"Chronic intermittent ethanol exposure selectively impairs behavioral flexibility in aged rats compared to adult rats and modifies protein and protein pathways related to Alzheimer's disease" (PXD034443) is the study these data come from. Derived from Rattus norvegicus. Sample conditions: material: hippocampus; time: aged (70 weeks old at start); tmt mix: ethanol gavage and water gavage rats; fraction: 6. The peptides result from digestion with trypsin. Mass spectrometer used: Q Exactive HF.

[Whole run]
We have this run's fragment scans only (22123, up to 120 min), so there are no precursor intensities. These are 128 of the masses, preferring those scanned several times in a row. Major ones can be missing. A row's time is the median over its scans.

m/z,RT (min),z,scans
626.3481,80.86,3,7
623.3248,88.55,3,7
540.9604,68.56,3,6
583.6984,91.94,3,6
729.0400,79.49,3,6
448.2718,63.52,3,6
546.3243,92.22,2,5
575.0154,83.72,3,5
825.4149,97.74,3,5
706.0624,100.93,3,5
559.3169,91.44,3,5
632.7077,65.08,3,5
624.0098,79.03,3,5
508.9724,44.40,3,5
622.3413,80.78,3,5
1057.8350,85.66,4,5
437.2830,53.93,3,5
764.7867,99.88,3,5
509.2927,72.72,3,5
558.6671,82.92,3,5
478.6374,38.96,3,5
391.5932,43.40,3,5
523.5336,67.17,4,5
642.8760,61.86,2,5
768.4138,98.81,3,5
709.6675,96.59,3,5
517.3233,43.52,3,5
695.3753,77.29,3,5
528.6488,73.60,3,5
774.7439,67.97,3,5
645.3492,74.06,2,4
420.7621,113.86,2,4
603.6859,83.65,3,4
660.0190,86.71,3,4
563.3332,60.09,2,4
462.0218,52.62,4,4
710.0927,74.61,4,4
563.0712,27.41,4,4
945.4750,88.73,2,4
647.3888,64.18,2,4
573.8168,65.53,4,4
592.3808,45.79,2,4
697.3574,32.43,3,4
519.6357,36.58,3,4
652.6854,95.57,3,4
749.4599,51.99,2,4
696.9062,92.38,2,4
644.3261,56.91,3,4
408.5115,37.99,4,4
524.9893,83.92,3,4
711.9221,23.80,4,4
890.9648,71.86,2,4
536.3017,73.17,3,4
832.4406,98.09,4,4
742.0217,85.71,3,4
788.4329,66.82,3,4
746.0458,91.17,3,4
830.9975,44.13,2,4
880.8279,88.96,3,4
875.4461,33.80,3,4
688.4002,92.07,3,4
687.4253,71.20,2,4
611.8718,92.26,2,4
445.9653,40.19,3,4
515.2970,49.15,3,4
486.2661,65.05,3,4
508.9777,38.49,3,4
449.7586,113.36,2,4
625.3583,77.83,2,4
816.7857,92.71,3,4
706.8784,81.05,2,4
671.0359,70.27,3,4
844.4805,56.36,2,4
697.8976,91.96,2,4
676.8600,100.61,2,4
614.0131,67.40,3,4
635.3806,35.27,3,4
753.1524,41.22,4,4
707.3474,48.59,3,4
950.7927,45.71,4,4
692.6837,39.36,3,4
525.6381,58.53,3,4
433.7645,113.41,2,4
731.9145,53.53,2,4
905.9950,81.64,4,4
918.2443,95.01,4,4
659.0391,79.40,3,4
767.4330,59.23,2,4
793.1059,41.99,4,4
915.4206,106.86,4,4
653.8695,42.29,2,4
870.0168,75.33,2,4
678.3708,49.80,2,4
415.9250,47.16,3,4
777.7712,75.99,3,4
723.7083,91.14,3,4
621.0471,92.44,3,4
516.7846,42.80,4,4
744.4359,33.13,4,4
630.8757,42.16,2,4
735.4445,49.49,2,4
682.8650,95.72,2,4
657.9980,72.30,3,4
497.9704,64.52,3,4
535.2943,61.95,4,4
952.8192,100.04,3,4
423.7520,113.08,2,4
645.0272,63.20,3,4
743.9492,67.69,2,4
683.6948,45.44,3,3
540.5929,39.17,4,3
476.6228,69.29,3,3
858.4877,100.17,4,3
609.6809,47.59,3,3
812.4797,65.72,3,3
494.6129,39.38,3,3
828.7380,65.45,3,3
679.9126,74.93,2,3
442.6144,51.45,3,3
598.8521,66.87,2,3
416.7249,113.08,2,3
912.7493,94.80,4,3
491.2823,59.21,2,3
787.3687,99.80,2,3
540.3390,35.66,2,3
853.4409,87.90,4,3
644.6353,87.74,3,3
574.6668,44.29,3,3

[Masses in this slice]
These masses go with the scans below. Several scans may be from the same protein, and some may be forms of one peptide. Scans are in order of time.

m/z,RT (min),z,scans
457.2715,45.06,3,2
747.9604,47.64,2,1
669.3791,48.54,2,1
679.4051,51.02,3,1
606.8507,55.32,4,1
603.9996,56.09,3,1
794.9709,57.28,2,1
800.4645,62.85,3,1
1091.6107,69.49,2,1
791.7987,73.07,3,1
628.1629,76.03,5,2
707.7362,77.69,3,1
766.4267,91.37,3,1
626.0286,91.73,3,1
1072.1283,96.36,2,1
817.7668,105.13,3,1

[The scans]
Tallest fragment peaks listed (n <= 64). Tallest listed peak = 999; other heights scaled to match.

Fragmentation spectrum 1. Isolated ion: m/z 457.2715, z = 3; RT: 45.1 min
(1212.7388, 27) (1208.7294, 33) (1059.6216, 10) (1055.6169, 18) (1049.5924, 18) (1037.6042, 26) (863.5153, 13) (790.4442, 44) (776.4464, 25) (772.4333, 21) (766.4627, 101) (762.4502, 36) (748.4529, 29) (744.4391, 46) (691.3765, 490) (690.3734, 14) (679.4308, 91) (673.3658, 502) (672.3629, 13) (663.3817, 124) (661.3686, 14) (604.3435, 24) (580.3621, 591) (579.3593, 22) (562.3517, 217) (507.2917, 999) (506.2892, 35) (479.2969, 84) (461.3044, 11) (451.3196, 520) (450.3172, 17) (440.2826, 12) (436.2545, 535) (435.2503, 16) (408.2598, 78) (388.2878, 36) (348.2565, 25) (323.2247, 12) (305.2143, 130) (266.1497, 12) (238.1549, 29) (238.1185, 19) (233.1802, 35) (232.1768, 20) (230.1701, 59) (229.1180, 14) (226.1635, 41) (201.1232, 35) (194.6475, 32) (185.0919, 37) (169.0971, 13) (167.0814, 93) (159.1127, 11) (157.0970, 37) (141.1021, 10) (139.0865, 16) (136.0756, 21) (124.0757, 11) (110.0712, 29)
Annotated peaks:
451.3196 → y1
226.1635 → y1++
580.3621 → y2
679.4308 → y3
766.4627 → y4
863.5153 → y5
436.2545 → b1
507.2917 → b2
604.3435 → b3
691.3765 → b4
790.4442 → b5
562.3517 → y2-H2O
748.4529 → y4-H2O
673.3658 → b4-H2O
772.4333 → b5-H2O
408.2598 → a1
479.2969 → a2
663.3817 → a4
762.4502 → a5
141.1021 → internal-AP-CO
157.0970 → internal-PS-CO
167.0814 → internal-PS-H2O
169.0971 → internal-AP
185.0919 → internal-PS
201.1232 → internal-VE-CO
229.1180 → internal-VE
305.2143 → intact tag
Call: (tmtpro)-MAPSVEK(tmtpro) [99%]
Protein: Cytoplasmic dynein 1 heavy chain 1 (Dync1h1, P38650)

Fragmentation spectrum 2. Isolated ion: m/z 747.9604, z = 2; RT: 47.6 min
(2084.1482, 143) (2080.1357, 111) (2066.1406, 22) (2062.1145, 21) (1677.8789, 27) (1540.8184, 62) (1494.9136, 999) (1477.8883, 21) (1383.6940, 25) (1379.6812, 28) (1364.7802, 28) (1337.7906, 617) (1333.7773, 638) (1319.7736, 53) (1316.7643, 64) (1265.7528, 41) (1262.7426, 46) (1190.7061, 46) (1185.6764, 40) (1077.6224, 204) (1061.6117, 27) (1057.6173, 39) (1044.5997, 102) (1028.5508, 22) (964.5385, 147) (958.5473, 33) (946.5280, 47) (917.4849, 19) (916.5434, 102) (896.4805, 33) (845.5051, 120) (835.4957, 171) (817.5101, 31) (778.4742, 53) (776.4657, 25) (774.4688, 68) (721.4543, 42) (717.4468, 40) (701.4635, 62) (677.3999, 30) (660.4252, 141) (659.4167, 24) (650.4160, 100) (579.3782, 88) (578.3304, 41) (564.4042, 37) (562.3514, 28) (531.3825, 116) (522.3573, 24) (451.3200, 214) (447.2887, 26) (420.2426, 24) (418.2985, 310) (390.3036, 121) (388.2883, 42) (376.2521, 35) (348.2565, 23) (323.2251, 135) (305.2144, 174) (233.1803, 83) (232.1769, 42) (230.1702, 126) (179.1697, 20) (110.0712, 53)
Annotated peaks:
451.3200 → y1
579.3782 → y2
650.4160 → y3
721.4543 → y4
778.4742 → y5
835.4957 → y6
964.5385 → y7
1077.6224 → y8
418.2985 → b1
531.3825 → b2
660.4252 → b3
717.4468 → b4
774.4688 → b5
845.5051 → b6
916.5434 → b7
1044.5997 → b8
562.3514 → y2-NH3
946.5280 → y7-H2O
390.3036 → a1
817.5101 → a6
1494.9136 → precursor
305.2144 → intact tag
Call: (tmtpro)-IIEGGAAQK(tmtpro) [99%]
Protein: Disks large homolog 3 (Dlg3, Q62936)

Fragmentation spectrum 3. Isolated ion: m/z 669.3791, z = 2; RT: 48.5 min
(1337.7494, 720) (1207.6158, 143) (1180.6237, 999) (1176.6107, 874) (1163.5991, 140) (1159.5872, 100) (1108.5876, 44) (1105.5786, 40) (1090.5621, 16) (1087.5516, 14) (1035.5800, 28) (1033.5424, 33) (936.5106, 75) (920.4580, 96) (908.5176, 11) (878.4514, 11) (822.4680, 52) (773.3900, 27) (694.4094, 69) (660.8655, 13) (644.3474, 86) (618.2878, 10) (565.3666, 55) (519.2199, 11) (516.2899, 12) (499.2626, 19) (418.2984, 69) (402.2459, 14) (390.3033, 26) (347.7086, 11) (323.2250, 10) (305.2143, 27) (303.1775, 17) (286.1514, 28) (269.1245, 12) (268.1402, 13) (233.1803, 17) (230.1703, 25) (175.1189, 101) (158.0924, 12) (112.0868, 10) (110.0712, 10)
Annotated peaks:
175.1189 → y1
303.1775 → y2
402.2459 → y3
516.2899 → y4
644.3474 → y5
773.3900 → y6
920.4580 → y7
418.2984 → b1
565.3666 → b2
694.4094 → b3
822.4680 → b4
936.5106 → b5
1035.5800 → b6
158.0924 → y1-NH3
286.1514 → y2-NH3
499.2626 → y4-NH3
390.3033 → a1
908.5176 → a5
660.8655 → precursor-NH3++
1337.7494 → precursor
112.0868 → immonium R-NH3
305.2143 → intact tag
Call: (tmtpro)-LFEQNVQR [99%]
Protein: Charged multivesicular body protein 2A (Ube2m, A0A8I5ZYZ8)

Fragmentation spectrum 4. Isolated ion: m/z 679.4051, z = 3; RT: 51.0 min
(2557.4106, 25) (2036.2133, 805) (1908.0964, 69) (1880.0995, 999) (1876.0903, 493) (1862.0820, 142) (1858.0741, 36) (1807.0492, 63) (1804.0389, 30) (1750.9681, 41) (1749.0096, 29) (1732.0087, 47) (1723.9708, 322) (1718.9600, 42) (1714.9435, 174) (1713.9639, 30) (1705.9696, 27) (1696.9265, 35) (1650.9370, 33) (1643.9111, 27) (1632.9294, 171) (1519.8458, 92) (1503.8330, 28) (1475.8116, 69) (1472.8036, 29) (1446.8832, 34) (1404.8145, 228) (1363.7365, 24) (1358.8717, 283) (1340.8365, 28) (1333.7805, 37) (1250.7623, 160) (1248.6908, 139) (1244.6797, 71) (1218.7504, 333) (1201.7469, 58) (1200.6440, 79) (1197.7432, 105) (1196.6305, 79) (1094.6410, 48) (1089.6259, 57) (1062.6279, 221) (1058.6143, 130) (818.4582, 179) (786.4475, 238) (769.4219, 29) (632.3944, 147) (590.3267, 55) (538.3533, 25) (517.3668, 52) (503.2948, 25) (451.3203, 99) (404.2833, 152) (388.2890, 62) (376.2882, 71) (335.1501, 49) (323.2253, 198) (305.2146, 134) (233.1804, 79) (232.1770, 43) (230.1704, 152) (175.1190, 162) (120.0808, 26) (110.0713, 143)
Annotated peaks:
175.1190 → y1
503.2948 → y4
590.3267 → y5
786.4475 → y7
1218.7504 → y8
1333.7805 → y9
1404.8145 → y10
1519.8458 → y11
1632.9294 → y12
404.2833 → b1
517.3668 → b2
632.3944 → b3
818.4582 → b5
1250.7623 → b6
1446.8832 → b8
1749.0096 → b11
1862.0820 → b12
769.4219 → y7-NH3
376.2882 → a1
2036.2133 → precursor
305.2146 → intact tag
Call: (tmtpro)-VIDADK(tmtpro)PVSSQLR [99%]
Protein: Cytoplasmic dynein 1 heavy chain 1 (Dync1h1, P38650)

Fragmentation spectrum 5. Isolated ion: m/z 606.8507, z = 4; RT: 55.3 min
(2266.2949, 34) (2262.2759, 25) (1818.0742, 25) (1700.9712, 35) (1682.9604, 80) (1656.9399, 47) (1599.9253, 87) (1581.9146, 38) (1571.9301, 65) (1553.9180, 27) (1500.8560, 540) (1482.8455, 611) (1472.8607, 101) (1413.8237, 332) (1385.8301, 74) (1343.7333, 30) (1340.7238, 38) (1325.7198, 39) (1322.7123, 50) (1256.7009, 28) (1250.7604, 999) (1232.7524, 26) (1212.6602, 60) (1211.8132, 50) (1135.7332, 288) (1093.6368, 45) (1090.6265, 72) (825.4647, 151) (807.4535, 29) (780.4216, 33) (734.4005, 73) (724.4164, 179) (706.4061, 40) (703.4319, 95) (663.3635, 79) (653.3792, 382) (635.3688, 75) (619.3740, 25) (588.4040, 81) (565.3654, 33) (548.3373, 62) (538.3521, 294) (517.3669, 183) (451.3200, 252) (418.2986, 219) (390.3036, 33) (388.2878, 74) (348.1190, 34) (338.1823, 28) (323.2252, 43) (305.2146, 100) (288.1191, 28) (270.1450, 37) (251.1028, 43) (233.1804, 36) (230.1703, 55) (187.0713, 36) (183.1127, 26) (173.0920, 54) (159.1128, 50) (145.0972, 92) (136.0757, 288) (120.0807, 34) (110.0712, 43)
Annotated peaks:
451.3200 → y1
538.3521 → y2
653.3792 → y3
724.4164 → y4
825.4647 → y5
418.2986 → b1
517.3669 → b2
588.4040 → b3
703.4319 → b4
1135.7332 → b5
1250.7604 → b6
1413.8237 → b7
1500.8560 → b8
1599.9253 → b9
1700.9712 → b10
635.3688 → y3-H2O
706.4061 → y4-H2O
807.4535 → y5-H2O
1232.7524 → b6-H2O
1482.8455 → b8-H2O
1581.9146 → b9-H2O
1682.9604 → b10-H2O
390.3036 → a1
1385.8301 → a7
1472.8607 → a8
1571.9301 → a9
145.0972 → internal-TA-CO
173.0920 → internal-TA
187.0713 → internal-AD
251.1028 → internal-YS
288.1191 → internal-TAN(deam)
548.3373 → internal-DK(tmtpro)
619.3740 → internal-ADK(tmtpro)
663.3635 → internal-DK(tmtpro)D
734.4005 → internal-ADK(tmtpro)D
136.0757 → immonium Y
305.2146 → intact tag
Call: (tmtpro)-IVADK(tmtpro)DYSVTAN(deam)SK(tmtpro) [99%]
Protein: L-lactate dehydrogenase B chain (Ldhb, P42123)

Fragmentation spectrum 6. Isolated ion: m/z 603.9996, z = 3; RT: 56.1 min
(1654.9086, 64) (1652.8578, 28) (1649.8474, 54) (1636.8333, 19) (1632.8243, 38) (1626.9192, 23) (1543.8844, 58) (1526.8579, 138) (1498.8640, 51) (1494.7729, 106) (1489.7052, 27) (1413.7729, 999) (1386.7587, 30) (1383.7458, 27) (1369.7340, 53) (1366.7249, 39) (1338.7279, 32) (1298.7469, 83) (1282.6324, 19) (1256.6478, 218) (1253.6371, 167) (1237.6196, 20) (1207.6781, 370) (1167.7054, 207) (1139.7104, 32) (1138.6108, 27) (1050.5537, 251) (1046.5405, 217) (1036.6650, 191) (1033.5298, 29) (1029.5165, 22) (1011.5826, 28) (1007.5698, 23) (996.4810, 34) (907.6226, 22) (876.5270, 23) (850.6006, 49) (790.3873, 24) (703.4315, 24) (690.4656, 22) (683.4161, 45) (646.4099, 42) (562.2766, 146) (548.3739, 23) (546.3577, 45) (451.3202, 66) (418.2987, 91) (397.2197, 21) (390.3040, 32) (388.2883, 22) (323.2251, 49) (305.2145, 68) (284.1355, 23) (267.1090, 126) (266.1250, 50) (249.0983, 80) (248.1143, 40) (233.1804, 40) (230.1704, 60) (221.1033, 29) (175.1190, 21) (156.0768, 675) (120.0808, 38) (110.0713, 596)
Annotated peaks:
156.0768 → y1
284.1355 → y2
397.2197 → y3
418.2987 → b1
850.6006 → b2
907.6226 → b3
1036.6650 → b4
1167.7054 → b5
1298.7469 → b6
1413.7729 → b7
1526.8579 → b8
1654.9086 → b9
266.1250 → y2-H2O
267.1090 → y2-NH3
248.1143 → y4-NH3++
390.3040 → a1
1139.7104 → a5
1498.8640 → a8
1626.9192 → a9
110.0713 → immonium H
305.2145 → intact tag
Call: (tmtpro)-LK(tmtpro)GEMMDLQH [99%]
Protein: L-lactate dehydrogenase B chain (Ldhb, P42123) (or a close relative)

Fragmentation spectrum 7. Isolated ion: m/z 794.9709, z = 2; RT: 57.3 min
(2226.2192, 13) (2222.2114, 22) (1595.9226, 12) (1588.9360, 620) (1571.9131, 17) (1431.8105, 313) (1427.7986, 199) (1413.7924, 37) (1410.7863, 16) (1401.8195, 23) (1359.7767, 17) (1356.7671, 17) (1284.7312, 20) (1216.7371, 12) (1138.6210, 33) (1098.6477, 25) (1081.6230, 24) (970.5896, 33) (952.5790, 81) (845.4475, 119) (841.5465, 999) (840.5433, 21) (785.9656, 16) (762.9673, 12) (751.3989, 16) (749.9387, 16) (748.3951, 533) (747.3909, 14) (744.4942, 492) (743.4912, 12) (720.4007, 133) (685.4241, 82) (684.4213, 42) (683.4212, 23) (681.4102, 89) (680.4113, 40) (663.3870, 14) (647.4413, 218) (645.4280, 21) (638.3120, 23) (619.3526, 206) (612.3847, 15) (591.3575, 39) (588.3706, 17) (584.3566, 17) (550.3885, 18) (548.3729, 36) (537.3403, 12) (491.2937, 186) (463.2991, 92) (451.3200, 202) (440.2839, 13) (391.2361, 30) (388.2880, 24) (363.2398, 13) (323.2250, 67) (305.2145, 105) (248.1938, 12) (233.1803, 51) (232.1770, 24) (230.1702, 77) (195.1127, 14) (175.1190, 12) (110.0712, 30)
Annotated peaks:
451.3200 → y1
550.3885 → y2
647.4413 → y3
744.4942 → y4
841.5465 → y5
970.5896 → y6
1098.6477 → y7
491.2937 → b1
619.3526 → b2
748.3951 → b3
845.4475 → b4
1138.6210 → b7
952.5790 → y6-H2O
1081.6230 → y7-NH3
463.2991 → a1
591.3575 → a2
720.4007 → a3
785.9656 → precursor-H2O++
1588.9360 → precursor
195.1127 → internal-PP
391.2361 → internal-PPPV
305.2145 → intact tag
Call: (tmtpro)-WQEPPPVK(tmtpro) [99%]
Protein: U4/U6 small nuclear ribonucleoprotein Prp31 (Prpf31, A6KS26)

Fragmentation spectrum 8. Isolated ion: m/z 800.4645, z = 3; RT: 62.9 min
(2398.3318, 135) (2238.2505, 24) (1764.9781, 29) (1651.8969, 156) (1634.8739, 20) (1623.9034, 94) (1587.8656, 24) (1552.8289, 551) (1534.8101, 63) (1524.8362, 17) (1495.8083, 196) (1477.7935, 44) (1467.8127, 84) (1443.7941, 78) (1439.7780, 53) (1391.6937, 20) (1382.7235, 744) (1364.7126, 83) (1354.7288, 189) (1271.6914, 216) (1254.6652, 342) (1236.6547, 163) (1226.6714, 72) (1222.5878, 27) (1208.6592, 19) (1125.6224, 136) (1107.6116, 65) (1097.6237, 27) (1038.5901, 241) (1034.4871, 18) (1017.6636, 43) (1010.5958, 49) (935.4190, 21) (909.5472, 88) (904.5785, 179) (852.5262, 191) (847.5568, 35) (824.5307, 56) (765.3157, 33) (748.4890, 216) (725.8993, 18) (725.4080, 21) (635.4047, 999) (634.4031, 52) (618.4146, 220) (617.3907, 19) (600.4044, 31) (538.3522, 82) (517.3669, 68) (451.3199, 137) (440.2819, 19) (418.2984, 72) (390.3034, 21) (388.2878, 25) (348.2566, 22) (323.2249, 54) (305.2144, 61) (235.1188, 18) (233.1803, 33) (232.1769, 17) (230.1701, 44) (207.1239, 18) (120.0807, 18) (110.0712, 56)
Annotated peaks:
451.3199 → y1
538.3522 → y2
635.4047 → y3
748.4890 → y4
847.5568 → y5
904.5785 → y6
1017.6636 → y7
418.2984 → b1
517.3669 → b2
618.4146 → b3
852.5262 → b5
909.5472 → b6
1038.5901 → b7
1125.6224 → b8
1254.6652 → b9
1382.7235 → b10
1495.8083 → b11
1552.8289 → b12
1651.8969 → b13
1764.9781 → b14
617.3907 → y3-H2O
600.4044 → b3-H2O
1107.6116 → b8-H2O
1236.6547 → b9-H2O
1364.7126 → b10-H2O
1477.7935 → b11-H2O
1534.8101 → b12-H2O
1634.8739 → b13-NH3
390.3034 → a1
824.5307 → a5
1010.5958 → a7
1097.6237 → a8
1226.6714 → a9
1354.7288 → a10
1467.8127 → a11
1524.8362 → a12
1623.9034 → a13
207.1239 → internal-PH-CO
235.1188 → internal-PH
110.0712 → immonium H
305.2144 → intact tag
Call: (tmtpro)-LVTPHGESEQIGVIPSK(tmtpro) [99%]
Protein: Disks large homolog 3 (Dlg3, Q62936)

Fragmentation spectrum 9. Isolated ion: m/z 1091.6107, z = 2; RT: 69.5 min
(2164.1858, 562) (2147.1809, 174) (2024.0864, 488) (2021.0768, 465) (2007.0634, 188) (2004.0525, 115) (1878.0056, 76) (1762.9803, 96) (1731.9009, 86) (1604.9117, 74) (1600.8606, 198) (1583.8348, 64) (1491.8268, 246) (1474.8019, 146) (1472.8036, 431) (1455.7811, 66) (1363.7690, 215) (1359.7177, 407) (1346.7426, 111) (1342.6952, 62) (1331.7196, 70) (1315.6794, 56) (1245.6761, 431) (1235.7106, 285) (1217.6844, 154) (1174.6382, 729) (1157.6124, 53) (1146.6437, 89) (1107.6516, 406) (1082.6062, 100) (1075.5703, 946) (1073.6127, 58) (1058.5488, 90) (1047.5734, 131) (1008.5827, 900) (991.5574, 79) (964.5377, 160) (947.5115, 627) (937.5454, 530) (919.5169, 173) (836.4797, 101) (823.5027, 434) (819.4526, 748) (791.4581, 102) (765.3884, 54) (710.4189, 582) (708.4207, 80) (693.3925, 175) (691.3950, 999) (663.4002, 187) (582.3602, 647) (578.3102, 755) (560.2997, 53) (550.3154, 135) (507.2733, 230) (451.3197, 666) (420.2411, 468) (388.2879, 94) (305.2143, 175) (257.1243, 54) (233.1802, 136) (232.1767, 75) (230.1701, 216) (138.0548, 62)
Annotated peaks:
451.3197 → y1
582.3602 → y2
710.4189 → y3
823.5027 → y4
937.5454 → y5
1008.5827 → y6
1107.6516 → y7
1235.7106 → y8
1363.7690 → y9
1491.8268 → y10
1604.9117 → y11
1762.9803 → y13
420.2411 → b1
507.2733 → b2
578.3102 → b3
691.3950 → b4
819.4526 → b5
947.5115 → b6
1075.5703 → b7
1174.6382 → b8
1245.6761 → b9
1359.7177 → b10
1472.8036 → b11
1600.8606 → b12
1731.9009 → b13
693.3925 → y3-NH3
991.5574 → y6-NH3
1346.7426 → y9-NH3
1474.8019 → y10-NH3
560.2997 → b3-H2O
1058.5488 → b7-NH3
1157.6124 → b8-NH3
1342.6952 → b10-NH3
1455.7811 → b11-NH3
1583.8348 → b12-NH3
550.3154 → a3
663.4002 → a4
791.4581 → a5
919.5169 → a6
1047.5734 → a7
1146.6437 → a8
1217.6844 → a9
1331.7196 → a10
1082.6062 → precursor-H2O++
257.1243 → internal-QQ
305.2143 → intact tag
Call: (tmtpro)-DSAIQQQVANLQMK(tmtpro) [99%]
Protein: Cytoplasmic dynein 1 heavy chain 1 (Dync1h1, P38650)

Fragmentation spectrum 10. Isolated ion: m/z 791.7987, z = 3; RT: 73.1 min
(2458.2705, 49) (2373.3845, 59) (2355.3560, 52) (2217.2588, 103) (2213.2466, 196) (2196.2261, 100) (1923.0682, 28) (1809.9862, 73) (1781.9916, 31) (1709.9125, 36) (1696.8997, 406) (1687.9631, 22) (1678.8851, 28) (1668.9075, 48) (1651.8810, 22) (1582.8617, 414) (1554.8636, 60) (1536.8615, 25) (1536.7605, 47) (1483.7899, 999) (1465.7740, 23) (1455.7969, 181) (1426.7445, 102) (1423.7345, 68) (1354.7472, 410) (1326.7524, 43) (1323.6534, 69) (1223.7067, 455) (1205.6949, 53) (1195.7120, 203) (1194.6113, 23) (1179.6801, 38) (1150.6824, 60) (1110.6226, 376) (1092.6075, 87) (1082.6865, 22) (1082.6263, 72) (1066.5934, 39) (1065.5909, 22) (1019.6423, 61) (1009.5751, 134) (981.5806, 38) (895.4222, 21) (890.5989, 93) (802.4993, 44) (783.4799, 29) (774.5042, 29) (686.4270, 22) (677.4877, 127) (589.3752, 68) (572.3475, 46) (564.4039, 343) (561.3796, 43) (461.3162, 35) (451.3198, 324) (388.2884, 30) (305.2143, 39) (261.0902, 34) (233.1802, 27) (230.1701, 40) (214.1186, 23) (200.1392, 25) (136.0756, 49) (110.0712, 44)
Annotated peaks:
451.3198 → y1
564.4039 → y2
677.4877 → y3
890.5989 → y5
1019.6423 → y6
1150.6824 → y7
1687.9631 → y12
461.3162 → b1
589.3752 → b2
686.4270 → b3
783.4799 → b4
1009.5751 → b6
1110.6226 → b7
1223.7067 → b8
1354.7472 → b9
1483.7899 → b10
1582.8617 → b11
1696.8997 → b12
1809.9862 → b13
1923.0682 → b14
774.5042 → y4-NH3
572.3475 → b2-NH3
1092.6075 → b7-H2O
1205.6949 → b8-H2O
1465.7740 → b10-H2O
1678.8851 → b12-H2O
561.3796 → a2
981.5806 → a6
1082.6263 → a7
1195.7120 → a8
1326.7524 → a9
1455.7969 → a10
1554.8636 → a11
1668.9075 → a12
1781.9916 → a13
2373.3845 → precursor
214.1186 → internal-VN
261.0902 → internal-ME
305.2143 → intact tag
Call: (tmtpro)-RQPPPETIMEVNLLK(tmtpro) [99%]
Protein: Disks large homolog 3 (Dlg3, Q62936)

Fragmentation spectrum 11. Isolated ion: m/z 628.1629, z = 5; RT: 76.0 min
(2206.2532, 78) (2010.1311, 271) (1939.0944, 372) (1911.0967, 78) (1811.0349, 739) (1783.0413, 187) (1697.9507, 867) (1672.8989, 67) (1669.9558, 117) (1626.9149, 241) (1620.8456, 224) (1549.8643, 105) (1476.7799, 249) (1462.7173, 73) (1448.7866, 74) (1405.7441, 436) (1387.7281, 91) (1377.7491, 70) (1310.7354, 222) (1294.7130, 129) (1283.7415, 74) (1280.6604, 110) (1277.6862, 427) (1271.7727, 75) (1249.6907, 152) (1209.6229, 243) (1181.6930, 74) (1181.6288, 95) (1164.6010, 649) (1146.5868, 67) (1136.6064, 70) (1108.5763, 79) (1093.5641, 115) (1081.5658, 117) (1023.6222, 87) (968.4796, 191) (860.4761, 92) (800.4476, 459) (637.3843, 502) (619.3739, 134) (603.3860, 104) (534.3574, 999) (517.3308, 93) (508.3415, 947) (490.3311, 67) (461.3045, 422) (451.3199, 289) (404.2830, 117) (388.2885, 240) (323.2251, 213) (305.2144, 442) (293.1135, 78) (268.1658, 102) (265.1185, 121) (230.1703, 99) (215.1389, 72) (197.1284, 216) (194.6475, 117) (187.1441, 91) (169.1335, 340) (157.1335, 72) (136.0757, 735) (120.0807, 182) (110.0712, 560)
Annotated peaks:
451.3199 → y1
508.3415 → y2
637.3843 → y3
800.4476 → y4
534.3574 → b2
1271.7727 → b9
1626.9149 → b12
1697.9507 → b13
1811.0349 → b14
1939.0944 → b15
2010.1311 → b16
490.3311 → y2-H2O
619.3739 → y3-H2O
517.3308 → b2-NH3
2206.2532 → b18-H2O
1669.9558 → a13
1783.0413 → a14
1911.0967 → a15
169.1335 → internal-PV-CO
187.1441 → internal-LT-CO
197.1284 → internal-PV
215.1389 → internal-LT
265.1185 → internal-YE-CO
293.1135 → internal-YE
136.0757 → immonium Y
305.2144 → intact tag
Call: TK(tmtpro)PVTGNLRPEEALQALTIYEGK(tmtpro) [99%]
Protein: Cytoplasmic dynein 1 heavy chain 1 (Dync1h1, P38650)

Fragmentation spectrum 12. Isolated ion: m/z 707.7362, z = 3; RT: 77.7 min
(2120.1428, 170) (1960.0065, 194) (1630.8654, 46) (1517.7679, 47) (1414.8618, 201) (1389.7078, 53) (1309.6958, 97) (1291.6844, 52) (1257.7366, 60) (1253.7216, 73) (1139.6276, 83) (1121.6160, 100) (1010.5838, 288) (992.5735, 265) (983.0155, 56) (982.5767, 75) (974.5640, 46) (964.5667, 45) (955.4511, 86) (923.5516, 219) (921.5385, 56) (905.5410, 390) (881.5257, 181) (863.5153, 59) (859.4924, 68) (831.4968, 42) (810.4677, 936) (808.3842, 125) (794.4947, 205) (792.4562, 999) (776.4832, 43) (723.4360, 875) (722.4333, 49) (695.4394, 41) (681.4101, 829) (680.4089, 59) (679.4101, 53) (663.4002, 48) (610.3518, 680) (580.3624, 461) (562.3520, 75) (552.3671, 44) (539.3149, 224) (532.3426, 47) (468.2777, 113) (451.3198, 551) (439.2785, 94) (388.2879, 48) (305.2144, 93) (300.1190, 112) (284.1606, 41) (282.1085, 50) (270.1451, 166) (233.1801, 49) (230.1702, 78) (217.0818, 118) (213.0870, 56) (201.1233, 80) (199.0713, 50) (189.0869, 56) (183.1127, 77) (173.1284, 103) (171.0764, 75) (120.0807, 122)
Annotated peaks:
451.3198 → y1
580.3624 → y2
681.4101 → y3
794.4947 → y4
881.5257 → y5
982.5767 → y6
468.2777 → b1
539.3149 → b2
610.3518 → b3
723.4360 → b4
810.4677 → b5
923.5516 → b6
1010.5838 → b7
1139.6276 → b8
562.3520 → y2-H2O
663.4002 → y3-H2O
776.4832 → y4-H2O
863.5153 → y5-H2O
964.5667 → y6-H2O
792.4562 → b5-H2O
905.5410 → b6-H2O
992.5735 → b7-H2O
1121.6160 → b8-H2O
1309.6958 → b10-H2O
695.4394 → a4
171.0764 → internal-TS-H2O
173.1284 → internal-LS-CO
183.1127 → internal-LS-H2O
189.0869 → internal-TS
199.0713 → internal-SE-H2O
201.1233 → internal-LS
217.0818 → internal-SE
305.2144 → intact tag
Call: (tmtpro)-YAALSLSETSLTEK(tmtpro) [99%]
Protein: Apical junction component 1 homolog (Ajm1, D3ZTF0)

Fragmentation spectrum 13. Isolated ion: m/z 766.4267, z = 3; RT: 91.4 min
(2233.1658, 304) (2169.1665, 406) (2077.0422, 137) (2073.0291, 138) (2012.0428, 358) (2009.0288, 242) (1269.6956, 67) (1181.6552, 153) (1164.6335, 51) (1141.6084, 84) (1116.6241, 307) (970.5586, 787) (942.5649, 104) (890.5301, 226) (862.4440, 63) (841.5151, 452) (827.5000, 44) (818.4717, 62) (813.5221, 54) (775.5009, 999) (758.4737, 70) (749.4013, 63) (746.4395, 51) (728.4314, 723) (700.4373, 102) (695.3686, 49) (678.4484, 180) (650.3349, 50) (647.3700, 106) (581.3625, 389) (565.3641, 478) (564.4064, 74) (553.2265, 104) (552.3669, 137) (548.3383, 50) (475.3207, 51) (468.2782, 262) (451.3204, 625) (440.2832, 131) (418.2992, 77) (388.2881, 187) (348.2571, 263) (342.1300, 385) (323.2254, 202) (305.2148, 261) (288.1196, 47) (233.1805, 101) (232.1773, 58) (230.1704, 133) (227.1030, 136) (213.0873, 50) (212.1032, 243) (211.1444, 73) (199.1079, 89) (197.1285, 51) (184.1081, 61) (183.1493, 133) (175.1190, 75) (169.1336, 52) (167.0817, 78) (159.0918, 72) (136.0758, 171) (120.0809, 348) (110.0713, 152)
Annotated peaks:
451.3204 → y1
565.3641 → y2
678.4484 → y3
775.5009 → y4
890.5301 → y5
1116.6241 → y7
468.2782 → b1
581.3625 → b2
728.4314 → b3
841.5151 → b4
970.5586 → b5
1181.6552 → b7
548.3383 → y2-NH3
758.4737 → y4-NH3
1164.6335 → b7-NH3
440.2832 → a1
700.4373 → a3
813.5221 → a4
942.5649 → a5
183.1493 → internal-PL-CO
184.1081 → internal-PN-CO
199.1079 → internal-EP-CO
211.1444 → internal-PL
212.1032 → internal-PN
213.0873 → internal-DP
227.1030 → internal-EP
342.1300 → internal-PED
553.2265 → internal-PNPED
120.0809 → immonium F
136.0758 → immonium Y
305.2148 → intact tag
Call: (tmtpro)-YLFLEPNPEDPLNK(tmtpro) [99%]
Protein: Charged multivesicular body protein 2A (Ube2m, A0A8I5ZYZ8)

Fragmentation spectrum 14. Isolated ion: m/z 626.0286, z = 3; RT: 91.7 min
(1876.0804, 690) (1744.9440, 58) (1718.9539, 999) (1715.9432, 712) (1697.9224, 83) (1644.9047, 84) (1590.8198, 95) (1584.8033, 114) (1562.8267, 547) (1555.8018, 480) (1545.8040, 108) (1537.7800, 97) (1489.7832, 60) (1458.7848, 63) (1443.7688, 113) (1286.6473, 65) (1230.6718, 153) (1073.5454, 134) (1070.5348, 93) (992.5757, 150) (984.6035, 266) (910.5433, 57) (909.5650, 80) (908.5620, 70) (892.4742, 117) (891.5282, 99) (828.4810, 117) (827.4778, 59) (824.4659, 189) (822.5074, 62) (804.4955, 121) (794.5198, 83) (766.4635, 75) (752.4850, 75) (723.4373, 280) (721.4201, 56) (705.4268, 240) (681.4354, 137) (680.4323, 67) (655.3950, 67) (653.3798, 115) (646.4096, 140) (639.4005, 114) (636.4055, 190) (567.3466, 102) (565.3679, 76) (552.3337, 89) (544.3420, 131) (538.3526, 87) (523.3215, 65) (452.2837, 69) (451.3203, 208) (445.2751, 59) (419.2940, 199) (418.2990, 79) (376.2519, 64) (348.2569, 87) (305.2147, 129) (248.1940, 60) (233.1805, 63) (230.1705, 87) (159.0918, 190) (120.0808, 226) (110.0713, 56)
Annotated peaks: no ion series assigned
Call: unidentified

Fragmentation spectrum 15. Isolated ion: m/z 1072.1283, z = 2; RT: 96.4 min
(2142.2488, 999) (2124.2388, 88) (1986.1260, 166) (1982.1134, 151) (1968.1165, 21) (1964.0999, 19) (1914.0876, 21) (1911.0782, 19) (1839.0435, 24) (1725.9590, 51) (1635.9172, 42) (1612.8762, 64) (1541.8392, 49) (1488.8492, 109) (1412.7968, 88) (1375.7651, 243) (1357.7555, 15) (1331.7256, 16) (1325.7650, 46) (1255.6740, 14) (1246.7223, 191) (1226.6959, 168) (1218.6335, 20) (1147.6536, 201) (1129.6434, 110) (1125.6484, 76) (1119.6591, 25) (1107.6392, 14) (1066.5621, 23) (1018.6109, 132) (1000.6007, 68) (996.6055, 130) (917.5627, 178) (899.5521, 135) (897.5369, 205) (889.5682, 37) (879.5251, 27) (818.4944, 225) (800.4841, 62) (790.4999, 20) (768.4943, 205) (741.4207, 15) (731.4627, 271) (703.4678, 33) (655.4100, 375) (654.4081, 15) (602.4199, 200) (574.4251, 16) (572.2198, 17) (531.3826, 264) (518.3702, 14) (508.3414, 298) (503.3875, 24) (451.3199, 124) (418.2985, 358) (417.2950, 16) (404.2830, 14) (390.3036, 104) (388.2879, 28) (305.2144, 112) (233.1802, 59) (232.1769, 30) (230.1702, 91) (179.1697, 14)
Annotated peaks:
451.3199 → y1
508.3414 → y2
655.4100 → y3
768.4943 → y4
897.5369 → y5
996.6055 → y6
1125.6484 → y7
1226.6959 → y8
1325.7650 → y9
1412.7968 → y10
1541.8392 → y11
1612.8762 → y12
1725.9590 → y13
418.2985 → b1
531.3826 → b2
602.4199 → b3
731.4627 → b4
818.4944 → b5
917.5627 → b6
1018.6109 → b7
1147.6536 → b8
1246.7223 → b9
1375.7651 → b10
1488.8492 → b11
1635.9172 → b12
879.5251 → y5-H2O
1107.6392 → y7-H2O
800.4841 → b5-H2O
899.5521 → b6-H2O
1000.6007 → b7-H2O
1129.6434 → b8-H2O
1357.7555 → b10-H2O
390.3036 → a1
503.3875 → a2
574.4251 → a3
703.4678 → a4
790.4999 → a5
889.5682 → a6
1119.6591 → a8
305.2144 → intact tag
Call: (tmtpro)-LLAESVTEVEIFGK(tmtpro) [99%]
Protein: Cytoplasmic dynein 1 heavy chain 1 (Dync1h1, P38650)

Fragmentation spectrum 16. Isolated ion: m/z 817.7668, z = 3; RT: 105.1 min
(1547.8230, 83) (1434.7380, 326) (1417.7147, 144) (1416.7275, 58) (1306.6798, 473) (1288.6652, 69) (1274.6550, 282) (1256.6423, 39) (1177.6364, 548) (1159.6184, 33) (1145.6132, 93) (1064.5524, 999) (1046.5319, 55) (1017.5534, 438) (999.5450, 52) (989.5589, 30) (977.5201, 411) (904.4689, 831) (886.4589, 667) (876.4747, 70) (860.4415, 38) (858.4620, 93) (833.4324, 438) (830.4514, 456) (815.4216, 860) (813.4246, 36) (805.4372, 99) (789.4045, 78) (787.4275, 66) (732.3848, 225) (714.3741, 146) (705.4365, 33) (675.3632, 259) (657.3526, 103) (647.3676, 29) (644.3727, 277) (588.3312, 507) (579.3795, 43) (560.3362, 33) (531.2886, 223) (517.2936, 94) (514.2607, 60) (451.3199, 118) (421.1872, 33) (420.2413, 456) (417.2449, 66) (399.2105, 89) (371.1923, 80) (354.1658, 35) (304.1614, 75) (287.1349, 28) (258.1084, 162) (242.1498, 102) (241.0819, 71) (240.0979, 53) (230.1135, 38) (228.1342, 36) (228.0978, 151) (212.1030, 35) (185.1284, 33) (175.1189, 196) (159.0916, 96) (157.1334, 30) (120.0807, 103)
Annotated peaks:
175.1189 → y1
304.1614 → y2
417.2449 → y3
531.2886 → y4
644.3727 → y5
830.4514 → y6
977.5201 → y7
1064.5524 → y8
1177.6364 → y9
1306.6798 → y10
1434.7380 → y11
1547.8230 → y12
420.2413 → b1
517.2936 → b2
588.3312 → b3
675.3632 → b4
732.3848 → b5
833.4324 → b6
904.4689 → b7
1017.5534 → b8
1145.6132 → b9
1274.6550 → b10
287.1349 → y2-NH3
514.2607 → y4-NH3
813.4246 → y6-NH3
1046.5319 → y8-H2O
1159.6184 → y9-H2O
1288.6652 → y10-H2O
1416.7275 → y11-H2O
1417.7147 → y11-NH3
657.3526 → b4-H2O
714.3741 → b5-H2O
815.4216 → b6-H2O
886.4589 → b7-H2O
999.5450 → b8-H2O
1256.6423 → b10-H2O
560.3362 → a3
647.3676 → a4
805.4372 → a6
876.4747 → a7
989.5589 → a8
157.1334 → internal-AL-CO
185.1284 → internal-AL
212.1030 → internal-GTA-H2O
228.1342 → internal-LN
230.1135 → internal-GTA
240.0979 → internal-QE-H2O
242.1498 → internal-LQ
258.1084 → internal-QE
371.1923 → internal-LQE
421.1872 → internal-SFW
120.0807 → immonium F
159.0916 → immonium W
Call: (tmtpro)-DPASGTALQEISFWLNLER [99%]
Protein: Cytoplasmic dynein 1 heavy chain 1 (Dync1h1, P38650)

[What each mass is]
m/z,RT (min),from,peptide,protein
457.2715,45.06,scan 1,(tmtpro)-MAPSVEK(tmtpro),Dync1h1
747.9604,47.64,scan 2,(tmtpro)-IIEGGAAQK(tmtpro),Dlg3
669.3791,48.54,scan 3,(tmtpro)-LFEQNVQR,Ube2m
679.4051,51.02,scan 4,(tmtpro)-VIDADK(tmtpro)PVSSQLR,Dync1h1
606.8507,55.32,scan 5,(tmtpro)-IVADK(tmtpro)DYSVTAN(deam)SK(tmtpro),Ldhb
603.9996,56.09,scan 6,(tmtpro)-LK(tmtpro)GEMMDLQH,Ldhb (or a close relative)
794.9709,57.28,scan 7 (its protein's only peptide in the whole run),(tmtpro)-WQEPPPVK(tmtpro),Prpf31 (rests on one peptide)
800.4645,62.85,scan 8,(tmtpro)-LVTPHGESEQIGVIPSK(tmtpro),Dlg3
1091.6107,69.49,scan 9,(tmtpro)-DSAIQQQVANLQMK(tmtpro),Dync1h1
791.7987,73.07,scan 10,(tmtpro)-RQPPPETIMEVNLLK(tmtpro),Dlg3
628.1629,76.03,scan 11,TK(tmtpro)PVTGNLRPEEALQALTIYEGK(tmtpro),Dync1h1
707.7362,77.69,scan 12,(tmtpro)-YAALSLSETSLTEK(tmtpro),Ajm1
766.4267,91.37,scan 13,(tmtpro)-YLFLEPNPEDPLNK(tmtpro),Ube2m
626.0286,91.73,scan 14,unassigned,-
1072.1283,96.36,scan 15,(tmtpro)-LLAESVTEVEIFGK(tmtpro),Dync1h1
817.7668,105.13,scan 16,(tmtpro)-DPASGTALQEISFWLNLER,Dync1h1

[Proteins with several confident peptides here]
- Scans 1, 4, 9, 11, 15 and 16: 6 peptides of Cytoplasmic dynein 1 heavy chain 1 (Dync1h1, P38650). These scans cover residues 122-134, 176-182, 263-281, 1227-1240, 1262-1284 and 1714-1727 of its 4644 residues.
- Scans 2, 8 and 10: 3 peptides of Disks large homolog 3 (Dlg3, Q62936). These scans cover residues 235-249, 278-286 and 566-582 of its 849 residues.
- Scans 3 and 13: 2 peptides of Charged multivesicular body protein 2A (Ube2m, A0A8I5ZYZ8). These scans cover residues 320-333 and 345-352 of its 369 residues.
- Scans 5 and 6: 2 peptides of L-lactate dehydrogenase B chain (Ldhb, P42123). These scans cover residues 59-68 and 78-91 of its 334 residues. 1 of the peptides could also come from a close relative.